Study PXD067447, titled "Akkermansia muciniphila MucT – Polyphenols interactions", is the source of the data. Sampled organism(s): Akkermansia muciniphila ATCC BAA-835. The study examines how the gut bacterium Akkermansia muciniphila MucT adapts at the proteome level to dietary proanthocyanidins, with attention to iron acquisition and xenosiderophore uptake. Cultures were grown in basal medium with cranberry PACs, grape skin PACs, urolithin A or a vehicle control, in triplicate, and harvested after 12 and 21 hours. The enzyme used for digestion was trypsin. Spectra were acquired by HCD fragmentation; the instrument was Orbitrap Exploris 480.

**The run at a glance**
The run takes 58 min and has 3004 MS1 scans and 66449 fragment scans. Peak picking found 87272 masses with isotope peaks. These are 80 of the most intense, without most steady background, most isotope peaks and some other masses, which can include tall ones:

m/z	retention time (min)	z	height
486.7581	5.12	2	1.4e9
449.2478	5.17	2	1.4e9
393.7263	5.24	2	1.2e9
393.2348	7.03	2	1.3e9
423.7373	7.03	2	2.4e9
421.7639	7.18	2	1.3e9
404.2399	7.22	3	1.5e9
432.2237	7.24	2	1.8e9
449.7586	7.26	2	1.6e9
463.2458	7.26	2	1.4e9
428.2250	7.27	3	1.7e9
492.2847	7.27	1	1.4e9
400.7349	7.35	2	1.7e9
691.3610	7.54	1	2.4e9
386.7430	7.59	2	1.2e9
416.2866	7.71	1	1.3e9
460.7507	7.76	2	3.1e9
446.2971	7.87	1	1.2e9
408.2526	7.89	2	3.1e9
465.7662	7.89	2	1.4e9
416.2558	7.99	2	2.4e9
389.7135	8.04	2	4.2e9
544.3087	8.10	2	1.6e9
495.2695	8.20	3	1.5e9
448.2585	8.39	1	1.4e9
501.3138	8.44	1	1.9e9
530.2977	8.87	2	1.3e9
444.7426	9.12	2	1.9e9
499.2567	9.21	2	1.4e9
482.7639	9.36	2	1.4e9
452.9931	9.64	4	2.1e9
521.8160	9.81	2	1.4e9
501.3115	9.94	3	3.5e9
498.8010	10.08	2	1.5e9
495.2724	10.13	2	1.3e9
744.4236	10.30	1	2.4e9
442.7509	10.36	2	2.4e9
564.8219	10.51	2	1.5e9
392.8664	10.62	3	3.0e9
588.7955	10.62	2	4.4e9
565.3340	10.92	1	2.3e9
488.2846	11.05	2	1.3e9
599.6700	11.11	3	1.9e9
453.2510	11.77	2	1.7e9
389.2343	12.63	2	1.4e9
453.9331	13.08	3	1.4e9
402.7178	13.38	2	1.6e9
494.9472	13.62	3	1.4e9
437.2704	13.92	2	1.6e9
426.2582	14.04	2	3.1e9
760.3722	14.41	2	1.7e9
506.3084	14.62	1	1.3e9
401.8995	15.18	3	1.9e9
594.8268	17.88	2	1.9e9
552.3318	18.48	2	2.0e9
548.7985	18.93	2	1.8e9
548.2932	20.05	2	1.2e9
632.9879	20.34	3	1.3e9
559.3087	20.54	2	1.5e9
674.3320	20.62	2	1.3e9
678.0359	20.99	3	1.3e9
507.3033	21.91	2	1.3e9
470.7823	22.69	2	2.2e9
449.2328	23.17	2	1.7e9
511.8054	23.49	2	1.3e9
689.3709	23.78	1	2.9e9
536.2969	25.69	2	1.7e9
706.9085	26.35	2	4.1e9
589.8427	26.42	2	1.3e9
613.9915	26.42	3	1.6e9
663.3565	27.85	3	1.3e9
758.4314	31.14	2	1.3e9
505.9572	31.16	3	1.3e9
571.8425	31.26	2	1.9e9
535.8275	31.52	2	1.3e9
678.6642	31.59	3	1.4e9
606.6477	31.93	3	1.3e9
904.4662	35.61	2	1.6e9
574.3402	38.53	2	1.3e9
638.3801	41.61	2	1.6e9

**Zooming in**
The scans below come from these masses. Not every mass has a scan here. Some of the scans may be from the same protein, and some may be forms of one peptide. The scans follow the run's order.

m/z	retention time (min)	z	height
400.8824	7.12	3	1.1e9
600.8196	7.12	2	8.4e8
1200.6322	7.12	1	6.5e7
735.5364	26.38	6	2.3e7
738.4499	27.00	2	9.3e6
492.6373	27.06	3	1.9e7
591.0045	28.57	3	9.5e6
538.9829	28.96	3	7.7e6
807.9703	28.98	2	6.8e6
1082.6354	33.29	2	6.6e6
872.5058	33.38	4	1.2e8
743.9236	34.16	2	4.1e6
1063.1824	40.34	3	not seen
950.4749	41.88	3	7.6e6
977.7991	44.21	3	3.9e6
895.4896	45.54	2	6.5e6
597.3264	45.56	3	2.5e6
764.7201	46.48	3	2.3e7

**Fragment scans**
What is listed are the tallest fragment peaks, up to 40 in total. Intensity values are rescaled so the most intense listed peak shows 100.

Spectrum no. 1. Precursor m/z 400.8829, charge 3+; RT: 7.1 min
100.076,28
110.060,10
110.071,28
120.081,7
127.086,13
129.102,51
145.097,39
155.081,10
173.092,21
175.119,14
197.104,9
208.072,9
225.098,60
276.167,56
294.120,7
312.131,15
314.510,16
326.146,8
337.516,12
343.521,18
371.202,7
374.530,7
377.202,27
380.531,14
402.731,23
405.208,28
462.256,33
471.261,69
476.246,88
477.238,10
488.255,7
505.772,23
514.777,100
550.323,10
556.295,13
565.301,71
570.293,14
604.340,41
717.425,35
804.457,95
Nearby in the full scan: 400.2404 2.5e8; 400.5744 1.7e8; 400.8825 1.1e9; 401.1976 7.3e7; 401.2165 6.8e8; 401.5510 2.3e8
Plausible peptides:
1. ATSHSLKAETR (confidence 99%)
Source protein: Large ribosomal subunit protein bL25 (rplY, B2UL21)
Ions assigned: 110.071 [immonium H], 145.097 [a2], 155.081 [b2-H2O], 173.092 [b2], 175.119 [y1], 197.104 [SH-CO internal], 225.098 [SH internal], 276.167 [y2], 294.120 [SHS-H2O internal], 312.131 [SHS internal], 314.510 [y8^3], 326.146 [TSH internal], 343.521 [y9^3], 377.202 [y10^3], 402.731 [y7^2], 405.208 [y3], 462.256 [y8-H2O^2], 471.261 [y8^2], 476.246 [y4], 505.772 [y9-H2O^2], 514.777 [y9^2], 556.295 [y10-H2O^2], 565.301 [y10^2], 604.340 [y5], 717.425 [y6], 804.457 [y7]

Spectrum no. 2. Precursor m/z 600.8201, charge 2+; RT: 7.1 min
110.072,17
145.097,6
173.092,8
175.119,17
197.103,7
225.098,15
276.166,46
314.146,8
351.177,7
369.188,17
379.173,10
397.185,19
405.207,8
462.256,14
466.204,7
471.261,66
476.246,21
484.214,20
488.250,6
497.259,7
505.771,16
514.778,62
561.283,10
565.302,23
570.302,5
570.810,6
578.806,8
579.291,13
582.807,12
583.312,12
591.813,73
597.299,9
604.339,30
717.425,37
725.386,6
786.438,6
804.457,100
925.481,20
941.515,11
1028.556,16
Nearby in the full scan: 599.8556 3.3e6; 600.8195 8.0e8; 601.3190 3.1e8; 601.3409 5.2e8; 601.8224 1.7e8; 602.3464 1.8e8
Same neutral mass as scan 1, in a different charge state and at about the same time. Shared peaks include scan 1's y3, y4, y5, y6, y7, y8^2, y9^2 and y10^2.
Plausible peptides:
1. ATSHSLKAETR (confidence 99%)
Source protein: Large ribosomal subunit protein bL25 (rplY, B2UL21)
Ions assigned: 110.072 [immonium H], 145.097 [a2], 173.092 [b2], 175.119 [y1], 197.103 [SH-CO internal], 225.098 [SH internal], 276.166 [y2], 369.188 [a4], 379.173 [b4-H2O], 397.185 [b4], 405.207 [y3], 462.256 [y8-H2O^2], 466.204 [b5-H2O], 471.261 [y8^2], 476.246 [y4], 484.214 [b5], 505.771 [y9-H2O^2], 514.778 [y9^2], 565.302 [y10^2], 579.291 [b6-H2O], 591.813 [precursor-H2O^2], 597.299 [b6], 604.339 [y5], 717.425 [y6], 804.457 [y7], 925.481 [b9], 941.515 [y8], 1028.556 [y9]

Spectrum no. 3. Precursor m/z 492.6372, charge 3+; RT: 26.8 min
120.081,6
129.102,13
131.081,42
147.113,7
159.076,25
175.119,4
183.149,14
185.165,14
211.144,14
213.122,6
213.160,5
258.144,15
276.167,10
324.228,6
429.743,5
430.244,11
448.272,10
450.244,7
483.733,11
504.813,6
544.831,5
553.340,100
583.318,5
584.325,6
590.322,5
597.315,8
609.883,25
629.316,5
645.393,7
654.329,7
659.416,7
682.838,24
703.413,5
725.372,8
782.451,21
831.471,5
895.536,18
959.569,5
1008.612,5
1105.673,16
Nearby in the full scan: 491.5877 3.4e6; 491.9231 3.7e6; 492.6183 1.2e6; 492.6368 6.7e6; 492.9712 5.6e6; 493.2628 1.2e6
Plausible peptides:
1. SAVLPILHEIQKK (confidence 99%)
Source protein: NADH dehydrogenase (Ubiquinone) 24 kDa subunit (Amuc_1613, B2ULY9)
Ions assigned: 129.102 [y1-H2O], 131.081 [a2], 147.113 [y1], 159.076 [b2], 183.149 [LP-CO internal], 185.165 [VL-CO internal], 211.144 [LP internal], 213.160 [VL internal], 258.144 [b3], 324.228 [LPI internal], 448.272 [y7^2], 504.813 [y8^2], 544.831 [y9-NH3^2], 553.340 [y9^2], 609.883 [y10^2], 645.393 [y5], 659.416 [y11^2], 703.413 [PILHEI internal], 782.451 [y6], 895.536 [y7], 1008.612 [y8], 1105.673 [y9]

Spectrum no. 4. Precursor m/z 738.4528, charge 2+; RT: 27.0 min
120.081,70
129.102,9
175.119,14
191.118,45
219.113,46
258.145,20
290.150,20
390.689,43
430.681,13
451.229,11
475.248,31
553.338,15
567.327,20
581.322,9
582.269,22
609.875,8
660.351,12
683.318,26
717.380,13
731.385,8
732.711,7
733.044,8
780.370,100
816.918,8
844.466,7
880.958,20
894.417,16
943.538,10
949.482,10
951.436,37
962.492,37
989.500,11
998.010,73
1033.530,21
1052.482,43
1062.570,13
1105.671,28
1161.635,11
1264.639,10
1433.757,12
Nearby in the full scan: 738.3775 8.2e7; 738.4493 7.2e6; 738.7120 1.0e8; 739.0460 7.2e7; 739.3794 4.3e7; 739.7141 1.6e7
Same neutral mass as scan 3, in a different charge state and at about the same time. Shared peaks include that scan's b3, y9, y9^2 and y10^2.
Plausible peptides:
1. SAVLPILHEIQKK (confidence 60%)
Source protein: NADH dehydrogenase (Ubiquinone) 24 kDa subunit (Amuc_1613, B2ULY9), if the peptide is right
Ions assigned: 129.102 [y1-H2O], 258.145 [b3], 553.338 [y9^2], 609.875 [y10^2], 1105.671 [y9]
Likely also present: FAAYKRPDLVTGNPTMFER, charge 3, m/z 738.38; its peaks: 175.119 [y1], 219.113 [b2], 290.150 [b3], 451.229 [y3], 582.269 [y4], 683.318 [y5], 780.370 [y6], 894.417 [y7], 951.436 [y8], 1052.482 [y9], 1062.570 [b9], 1161.635 [b10], 1264.639 [y11], 1433.757 [b13]

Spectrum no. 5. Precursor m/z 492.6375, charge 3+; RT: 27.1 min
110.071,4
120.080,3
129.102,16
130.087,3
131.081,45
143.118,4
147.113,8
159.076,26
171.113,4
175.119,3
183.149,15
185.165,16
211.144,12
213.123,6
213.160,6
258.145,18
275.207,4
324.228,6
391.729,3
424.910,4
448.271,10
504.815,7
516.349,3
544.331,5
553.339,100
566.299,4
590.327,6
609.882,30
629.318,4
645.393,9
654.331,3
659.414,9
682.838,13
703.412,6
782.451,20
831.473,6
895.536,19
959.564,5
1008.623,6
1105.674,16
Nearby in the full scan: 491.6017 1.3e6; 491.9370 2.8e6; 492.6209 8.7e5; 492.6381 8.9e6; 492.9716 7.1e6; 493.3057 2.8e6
Same precursor as scan 3 and at about the same time. Shared peaks include that scan's y7, y7^2, y8, y8^2, y9, y9^2, y10^2 and y11^2.
Plausible peptides:
1. SAVLPILHEIQKK (confidence 99%)
Source protein: NADH dehydrogenase (Ubiquinone) 24 kDa subunit (Amuc_1613, B2ULY9)
Ions assigned: 110.071 [immonium H], 129.102 [y1-H2O], 130.087 [y1-NH3], 131.081 [a2], 143.118 [AV-CO internal], 147.113 [y1], 159.076 [b2], 171.113 [AV internal], 183.149 [LP-CO internal], 185.165 [VL-CO internal], 211.144 [LP internal], 213.160 [VL internal], 258.145 [b3], 275.207 [y2], 324.228 [LPI internal], 391.729 [y6^2], 448.271 [y7^2], 504.815 [y8^2], 516.349 [y4], 544.331 [y9-H2O^2], 553.339 [y9^2], 590.327 [PILHE internal], 609.882 [y10^2], 645.393 [y5], 659.414 [y11^2], 703.412 [PILHEI internal], 782.451 [y6], 895.536 [y7], 1008.623 [y8], 1105.674 [y9]

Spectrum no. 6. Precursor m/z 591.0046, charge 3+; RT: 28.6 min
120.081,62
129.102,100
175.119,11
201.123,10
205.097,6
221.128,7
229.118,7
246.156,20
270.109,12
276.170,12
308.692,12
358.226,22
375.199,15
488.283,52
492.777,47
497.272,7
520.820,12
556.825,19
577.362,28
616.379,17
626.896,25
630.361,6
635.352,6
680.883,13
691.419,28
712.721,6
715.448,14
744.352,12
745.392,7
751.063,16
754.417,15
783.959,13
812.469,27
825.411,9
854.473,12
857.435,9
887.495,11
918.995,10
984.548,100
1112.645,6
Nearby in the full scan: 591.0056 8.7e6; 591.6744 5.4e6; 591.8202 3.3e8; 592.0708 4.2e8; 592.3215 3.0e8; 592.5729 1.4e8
Plausible peptides:
1. FGGQEVIAGNIIIRQR (confidence 90%)
Source protein: Large ribosomal subunit protein bL27 (rpmA, B2UNV3)
Ions assigned: 120.081 [immonium F], 175.119 [y1], 205.097 [b2], 520.820 [y9^2], 577.362 [y10^2], 626.896 [y11^2], 691.419 [y12^2], 783.959 [y14^2], 812.469 [y15^2]
Likely also present: IDGNKESLFTFKPGDVKLEAR, charge 4, m/z 591.82; its peaks: 229.118 [b2], 246.156 [y2], 375.199 [y3], 488.283 [y4], 616.379 [y5], 715.448 [y6], 744.352 [b7], 857.435 [b8], 887.495 [y8], 984.548 [y9], 1112.645 [y10]

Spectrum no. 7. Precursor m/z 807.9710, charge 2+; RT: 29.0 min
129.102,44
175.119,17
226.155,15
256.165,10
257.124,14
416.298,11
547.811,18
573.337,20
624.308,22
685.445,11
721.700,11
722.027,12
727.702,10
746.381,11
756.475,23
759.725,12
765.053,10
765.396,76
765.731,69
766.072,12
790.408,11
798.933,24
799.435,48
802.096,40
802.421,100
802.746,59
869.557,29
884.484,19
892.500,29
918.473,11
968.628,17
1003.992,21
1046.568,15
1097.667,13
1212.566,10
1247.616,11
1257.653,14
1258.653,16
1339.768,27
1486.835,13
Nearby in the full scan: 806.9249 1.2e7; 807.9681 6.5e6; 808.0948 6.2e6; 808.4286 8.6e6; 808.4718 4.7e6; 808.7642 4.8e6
Plausible peptides:
1. KFGGQEVIAGNIIIR (confidence 99%)
Source protein: Large ribosomal subunit protein bL27 (rpmA, B2UNV3)
Ions assigned: 175.119 [y1], 746.381 [b7], 756.475 [y7], 869.557 [y8], 968.628 [y9], 1097.667 [y10], 1339.768 [y13], 1486.835 [y14]

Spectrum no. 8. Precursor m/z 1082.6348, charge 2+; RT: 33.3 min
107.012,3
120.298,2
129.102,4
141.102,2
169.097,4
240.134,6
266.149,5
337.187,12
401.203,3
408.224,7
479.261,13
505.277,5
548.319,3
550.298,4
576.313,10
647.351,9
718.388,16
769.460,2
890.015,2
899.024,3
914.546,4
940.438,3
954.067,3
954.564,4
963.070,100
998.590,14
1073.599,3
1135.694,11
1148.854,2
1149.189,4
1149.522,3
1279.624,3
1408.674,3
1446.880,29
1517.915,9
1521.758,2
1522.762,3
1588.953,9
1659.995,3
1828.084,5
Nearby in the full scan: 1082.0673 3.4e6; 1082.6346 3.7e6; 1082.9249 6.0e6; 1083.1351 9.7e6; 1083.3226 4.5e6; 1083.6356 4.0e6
Plausible peptides:
1. PAAPPAAAAPTIPLRPAGLGGGIK (confidence 90%)
Source protein: Uncharacterized protein (CXU09_06930, A0A2N8I036)
Ions assigned: 129.102 [y1-H2O], 141.102 [a2], 169.097 [b2], 240.134 [b3], 266.149 [APP internal], 337.187 [b4], 408.224 [PPAAA internal], 479.261 [PPAAAA internal], 505.277 [b6], 548.319 [a7], 576.313 [b7], 647.351 [b8], 718.388 [b9], 769.460 [y9], 914.546 [y20^2], 954.067 [y21-H2O^2], 954.564 [y21-NH3^2], 963.070 [y21^2], 998.590 [y22^2], 1135.694 [y12], 1446.880 [y15], 1517.915 [y16], 1588.953 [y17], 1659.995 [y18], 1828.084 [y20]

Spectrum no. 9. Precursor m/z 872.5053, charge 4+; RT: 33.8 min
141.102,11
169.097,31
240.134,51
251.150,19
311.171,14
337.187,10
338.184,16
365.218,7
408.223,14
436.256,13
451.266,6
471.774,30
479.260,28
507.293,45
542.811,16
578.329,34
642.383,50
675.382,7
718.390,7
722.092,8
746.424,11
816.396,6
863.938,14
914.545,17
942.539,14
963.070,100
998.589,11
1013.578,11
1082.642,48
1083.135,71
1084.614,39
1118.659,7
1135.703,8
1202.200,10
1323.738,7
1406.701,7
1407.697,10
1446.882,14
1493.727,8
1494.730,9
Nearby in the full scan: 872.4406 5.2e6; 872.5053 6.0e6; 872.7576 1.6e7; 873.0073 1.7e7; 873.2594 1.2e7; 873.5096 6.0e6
Relative to scan 8, this peptide measures about 1322.74 Da heavier. Recurring here: that scan's y12, y15, y20^2, y21^2 and y22^2.
Plausible peptides:
1. APAAPAVPPVAAAPAAPAAPPAAAAPTIPLRPAGLGGGIK (confidence 80%)
2. PAAAPAVPPVAAAPAAPAAPPAAAAPTIPLRPAGLGGGIK (confidence 10%)
Source protein: Uncharacterized protein (CXU09_06930, A0A2N8I036), if the peptide is right
Ions assigned under the best match: 141.102 [a2], 169.097 [b2], 240.134 [b3], 311.171 [b4], 337.187 [PAAP internal], 365.218 [PAVP internal], 408.223 [b5], 436.256 [PPVAA internal], 451.266 [a6], 479.260 [b6], 507.293 [PAAPAV internal], 578.329 [b7], 642.383 [y21^3], 675.382 [b8], 722.092 [y24^3], 914.545 [y20^2], 942.539 [b11], 963.070 [y21^2], 998.589 [y22^2], 1013.578 [b12], 1082.642 [y24^2], 1083.135 [y24^2 isotope], 1084.614 [b13], 1118.659 [y12-NH3], 1135.703 [y12], 1202.200 [y27^2], 1323.738 [b16], 1446.882 [y15]

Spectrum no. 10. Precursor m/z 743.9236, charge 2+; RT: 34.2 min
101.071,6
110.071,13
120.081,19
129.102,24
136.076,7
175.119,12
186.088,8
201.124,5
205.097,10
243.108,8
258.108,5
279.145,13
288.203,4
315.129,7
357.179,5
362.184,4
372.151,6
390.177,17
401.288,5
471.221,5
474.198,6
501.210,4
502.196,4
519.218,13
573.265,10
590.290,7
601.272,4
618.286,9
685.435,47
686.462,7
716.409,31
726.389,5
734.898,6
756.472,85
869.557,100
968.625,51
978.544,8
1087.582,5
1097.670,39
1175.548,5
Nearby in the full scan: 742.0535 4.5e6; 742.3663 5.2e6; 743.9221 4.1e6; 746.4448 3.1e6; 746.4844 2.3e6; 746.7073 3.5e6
Compared with scan 7, the neutral mass is about 128.09 Da lighter. Shared peaks include scan 7's y1, y7, y8, y9 and y10. Shifted by that mass: that scan's b7 to 618.286 (b6 here).
Plausible peptides:
1. FGGQEVIAGNIIIR (confidence 99%)
Source protein: Large ribosomal subunit protein bL27 (rpmA, B2UNV3)
Ions assigned: 101.071 [immonium Q], 120.081 [immonium F], 175.119 [y1], 186.088 [GQ internal], 205.097 [b2], 243.108 [GGQ internal], 258.108 [QE internal], 288.203 [y2], 315.129 [GQE internal], 357.179 [QEV internal], 362.184 [a4], 372.151 [GGQE internal], 390.177 [b4], 401.288 [y3], 501.210 [b5-H2O], 502.196 [b5-NH3], 519.218 [b5], 590.290 [a6], 618.286 [b6], 685.435 [y6], 756.472 [y7], 869.557 [y8], 968.625 [y9], 1097.670 [y10]

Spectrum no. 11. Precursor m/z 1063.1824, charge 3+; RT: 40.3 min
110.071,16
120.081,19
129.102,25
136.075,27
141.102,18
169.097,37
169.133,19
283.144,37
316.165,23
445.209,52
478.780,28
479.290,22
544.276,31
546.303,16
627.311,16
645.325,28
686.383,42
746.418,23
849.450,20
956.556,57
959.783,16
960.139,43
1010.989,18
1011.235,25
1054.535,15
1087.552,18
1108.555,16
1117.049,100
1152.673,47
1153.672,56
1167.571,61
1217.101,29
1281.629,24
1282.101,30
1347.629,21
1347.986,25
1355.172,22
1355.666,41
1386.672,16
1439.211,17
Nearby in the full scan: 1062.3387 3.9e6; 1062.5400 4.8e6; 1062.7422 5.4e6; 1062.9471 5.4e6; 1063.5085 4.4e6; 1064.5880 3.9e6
Plausible peptides:
1. FYPAFEVTPELDAAASEYVTHYPEGKQK (confidence 90%)
Source protein: NADH dehydrogenase (Ubiquinone) 24 kDa subunit (Amuc_1613, B2ULY9)
Ions assigned: 110.071 [immonium H], 120.081 [immonium F], 129.102 [y1-H2O], 136.075 [immonium Y], 283.144 [a2], 316.165 [PAF internal], 445.209 [PAFE internal], 544.276 [y9^2], 645.325 [PAFEVT internal], 686.383 [y6], 849.450 [y7], 1087.552 [y9], 1117.049 [y20^2], 1167.571 [y21^2], 1217.101 [y22^2], 1281.629 [y23^2], 1355.172 [y24^2], 1355.666 [y24^2 isotope], 1439.211 [y26^2]

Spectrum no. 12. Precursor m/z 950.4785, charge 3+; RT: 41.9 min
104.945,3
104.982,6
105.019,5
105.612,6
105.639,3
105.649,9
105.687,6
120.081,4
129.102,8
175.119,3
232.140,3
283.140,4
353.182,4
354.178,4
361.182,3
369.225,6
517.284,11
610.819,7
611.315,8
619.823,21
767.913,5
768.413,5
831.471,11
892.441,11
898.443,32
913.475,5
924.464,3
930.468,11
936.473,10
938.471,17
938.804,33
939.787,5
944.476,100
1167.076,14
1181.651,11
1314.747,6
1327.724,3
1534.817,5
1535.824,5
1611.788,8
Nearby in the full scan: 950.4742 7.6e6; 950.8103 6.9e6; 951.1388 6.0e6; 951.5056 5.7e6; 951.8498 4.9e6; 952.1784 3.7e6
Plausible peptides:
1. GVGMGRDYTIFSLVDGRVFFDREGR (confidence 60%)
Source protein: Large ribosomal subunit protein bL27 (rpmA, B2UNV3), if the peptide is right
Ions assigned: 120.081 [immonium F], 129.102 [a2], 175.119 [y1], 232.140 [y2], 361.182 [y3], 517.284 [y4], 610.819 [y10-H2O^2], 611.315 [y10-NH3^2], 619.823 [y10^2], 898.443 [y23^3], 944.476 [precursor-H2O^3], 1167.076 [b21^2], 1611.788 [b15]

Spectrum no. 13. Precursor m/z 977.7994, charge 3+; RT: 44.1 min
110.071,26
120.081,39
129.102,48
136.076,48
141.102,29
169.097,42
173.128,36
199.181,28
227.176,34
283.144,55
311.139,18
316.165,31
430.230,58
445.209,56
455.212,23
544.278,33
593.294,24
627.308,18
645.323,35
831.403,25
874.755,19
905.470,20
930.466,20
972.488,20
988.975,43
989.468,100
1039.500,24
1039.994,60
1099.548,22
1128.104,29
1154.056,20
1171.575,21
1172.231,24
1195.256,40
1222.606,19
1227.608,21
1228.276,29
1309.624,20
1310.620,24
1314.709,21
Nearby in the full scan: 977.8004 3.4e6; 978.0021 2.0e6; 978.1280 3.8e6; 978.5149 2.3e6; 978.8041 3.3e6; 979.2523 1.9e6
Compared with scan 11, this peptide measures about 256.15 Da lighter. Moved by the same mass, divided by the ion's charge: that scan's y6 to 430.230 (y4 here), y7 to 593.294 (y5 here), y9 to 831.403 (y7 here), y20^2 to 988.975 (y18^2 here), y21^2 to 1039.500 (y19^2 here).
Plausible peptides:
1. FYPAFEVTPELDAAASEYVTHYPEGK (confidence 90%)
Source protein: NADH dehydrogenase (Ubiquinone) 24 kDa subunit (Amuc_1613, B2ULY9)
Ions assigned: 110.071 [immonium H], 120.081 [immonium F], 129.102 [y1-H2O], 136.076 [immonium Y], 283.144 [a2], 311.139 [b2], 316.165 [PAF internal], 430.230 [y4], 445.209 [PAFE internal], 455.212 [PELD internal], 544.278 [PAFEV internal], 593.294 [y5], 645.323 [PAFEVT internal], 831.403 [y7], 930.466 [y8], 988.975 [y18^2], 1039.500 [y19^2], 1039.994 [y19^2 isotope], 1309.624 [y11], 1310.620 [y11 isotope]

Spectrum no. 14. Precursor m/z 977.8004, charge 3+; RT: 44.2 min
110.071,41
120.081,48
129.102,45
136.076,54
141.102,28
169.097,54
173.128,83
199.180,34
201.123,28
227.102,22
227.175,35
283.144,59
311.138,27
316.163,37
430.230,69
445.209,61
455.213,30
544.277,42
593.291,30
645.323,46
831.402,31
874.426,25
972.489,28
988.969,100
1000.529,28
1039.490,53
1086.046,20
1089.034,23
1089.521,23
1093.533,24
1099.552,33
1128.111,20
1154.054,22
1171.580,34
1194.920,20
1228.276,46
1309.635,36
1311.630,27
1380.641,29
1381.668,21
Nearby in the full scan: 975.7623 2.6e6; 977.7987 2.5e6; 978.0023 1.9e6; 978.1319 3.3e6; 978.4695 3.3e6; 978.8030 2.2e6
Same precursor as scan 13 and at about the same time. Shared peaks include that scan's b2, y4, y5, y7, y18^2 and y19^2.
Plausible peptides:
1. FYPAFEVTPELDAAASEYVTHYPEGK (confidence 90%)
Source protein: NADH dehydrogenase (Ubiquinone) 24 kDa subunit (Amuc_1613, B2ULY9)
Ions assigned: 110.071 [immonium H], 120.081 [immonium F], 129.102 [y1-H2O], 136.076 [immonium Y], 283.144 [a2], 311.138 [b2], 430.230 [y4], 445.209 [PAFE internal], 455.213 [PELD internal], 544.277 [PAFEV internal], 593.291 [y5], 645.323 [PAFEVT internal], 831.402 [y7], 874.426 [y24^3], 988.969 [y18^2], 1039.490 [y19^2], 1089.034 [y20^2], 1093.533 [y9], 1380.641 [y12]

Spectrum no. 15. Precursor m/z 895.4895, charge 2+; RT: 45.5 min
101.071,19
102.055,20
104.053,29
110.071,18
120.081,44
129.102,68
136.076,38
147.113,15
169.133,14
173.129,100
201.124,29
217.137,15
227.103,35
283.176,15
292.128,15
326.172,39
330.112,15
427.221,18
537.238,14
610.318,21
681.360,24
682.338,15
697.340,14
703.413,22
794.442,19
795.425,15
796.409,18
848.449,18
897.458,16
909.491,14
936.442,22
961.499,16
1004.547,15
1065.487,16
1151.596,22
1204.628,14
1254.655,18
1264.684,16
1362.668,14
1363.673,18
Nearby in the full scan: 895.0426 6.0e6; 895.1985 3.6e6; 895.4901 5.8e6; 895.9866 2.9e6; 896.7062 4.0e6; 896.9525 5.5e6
Plausible peptides:
1. VTPEVLEEVIAKYQTA (confidence 90%)
Source protein: NADH dehydrogenase (Ubiquinone) 24 kDa subunit (Amuc_1613, B2ULY9)
Ions assigned: 101.071 [immonium Q], 102.055 [immonium E], 136.076 [immonium Y], 173.129 [a2], 201.124 [b2], 326.172 [PEV internal], 427.221 [b4], 610.318 [y5], 681.360 [y6], 697.340 [PEVLEE internal], 794.442 [y7], 795.425 [y14^2], 897.458 [b8], 1004.547 [y9-H2O], 1151.596 [y10], 1264.684 [y11]

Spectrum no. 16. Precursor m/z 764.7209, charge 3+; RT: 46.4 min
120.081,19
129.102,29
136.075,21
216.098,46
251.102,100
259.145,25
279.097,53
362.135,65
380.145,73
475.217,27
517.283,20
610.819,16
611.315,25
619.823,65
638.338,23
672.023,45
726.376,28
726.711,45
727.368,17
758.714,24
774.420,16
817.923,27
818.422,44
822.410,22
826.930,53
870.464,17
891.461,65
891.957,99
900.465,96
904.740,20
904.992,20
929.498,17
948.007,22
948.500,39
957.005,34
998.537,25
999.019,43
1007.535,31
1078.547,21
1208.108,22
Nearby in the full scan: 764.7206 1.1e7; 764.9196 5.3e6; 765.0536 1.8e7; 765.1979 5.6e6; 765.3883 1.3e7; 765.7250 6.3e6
Plausible peptides:
1. DYTIFSLVDGRVFFDREGR (confidence 90%)
Source protein: Large ribosomal subunit protein bL27 (rpmA, B2UNV3)
Ions assigned: 120.081 [immonium F], 136.075 [immonium Y], 251.102 [a2], 259.145 [y4^2], 279.097 [b2], 362.135 [b3-H2O], 380.145 [b3], 475.217 [b4-H2O], 517.283 [y4], 610.819 [y10-H2O^2], 611.315 [y10-NH3^2], 619.823 [y10^2], 638.338 [y16^3], 672.023 [y17^3], 726.376 [y18^3], 726.711 [y18^3 isotope], 758.714 [precursor-H2O^3], 817.923 [y14-H2O^2], 818.422 [y14-NH3^2], 822.410 [b7-H2O], 826.930 [y14^2], 891.461 [y15-H2O^2], 891.957 [y15-NH3^2], 900.465 [y15^2], 948.007 [y16-H2O^2], 948.500 [y16-H2O^2 isotope], 957.005 [y16^2], 999.019 [y17-NH3^2], 1007.535 [y17^2]

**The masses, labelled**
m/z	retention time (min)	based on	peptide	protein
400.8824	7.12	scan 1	ATSHSLKAETR	rplY
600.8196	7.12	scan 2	ATSHSLKAETR	rplY
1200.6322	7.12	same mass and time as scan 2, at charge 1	ATSHSLKAETR	rplY
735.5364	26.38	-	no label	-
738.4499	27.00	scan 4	SAVLPILHEIQKK (uncertain)	NADH dehydrogenase (Ubiquinone) 24 kDa subunit (B2ULY9), if the peptide is right
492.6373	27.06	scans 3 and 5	SAVLPILHEIQKK	NADH dehydrogenase (Ubiquinone) 24 kDa subunit (B2ULY9)
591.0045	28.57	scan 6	FGGQEVIAGNIIIRQR	rpmA
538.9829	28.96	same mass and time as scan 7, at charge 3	KFGGQEVIAGNIIIR	rpmA
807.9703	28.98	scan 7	KFGGQEVIAGNIIIR	rpmA
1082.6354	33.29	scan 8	PAAPPAAAAPTIPLRPAGLGGGIK	Uncharacterized protein (A0A2N8I036)
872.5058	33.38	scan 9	APAAPAVPPVAAAPAAPAAPPAAAAPTIPLRPAGLGGGIK (uncertain)	Uncharacterized protein (A0A2N8I036), if the peptide is right
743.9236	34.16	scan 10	FGGQEVIAGNIIIR	rpmA
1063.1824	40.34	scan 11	FYPAFEVTPELDAAASEYVTHYPEGKQK	NADH dehydrogenase (Ubiquinone) 24 kDa subunit (B2ULY9)
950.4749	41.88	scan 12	GVGMGRDYTIFSLVDGRVFFDREGR (uncertain)	rpmA, if the peptide is right
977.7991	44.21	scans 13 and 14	FYPAFEVTPELDAAASEYVTHYPEGK	NADH dehydrogenase (Ubiquinone) 24 kDa subunit (B2ULY9)
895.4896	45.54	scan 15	VTPEVLEEVIAKYQTA	NADH dehydrogenase (Ubiquinone) 24 kDa subunit (B2ULY9)
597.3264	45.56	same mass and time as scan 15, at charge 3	VTPEVLEEVIAKYQTA	NADH dehydrogenase (Ubiquinone) 24 kDa subunit (B2ULY9)
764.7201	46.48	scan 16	DYTIFSLVDGRVFFDREGR	rpmA

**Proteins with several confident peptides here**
- Scans 3, 5, 11, 13, 14 and 15: 4 peptides of NADH dehydrogenase (Ubiquinone) 24 kDa subunit (Amuc_1613, B2ULY9). These scans cover residues 23-63 and 178-193 of its 193 residues. Scan 4 may belong here too.
- Scans 6, 7, 10 and 16: 4 peptides of Large ribosomal subunit protein bL27 (rpmA, B2UNV3). These scans cover residues 25-41 and 56-74 of its 87 residues. Scan 12 may belong here too.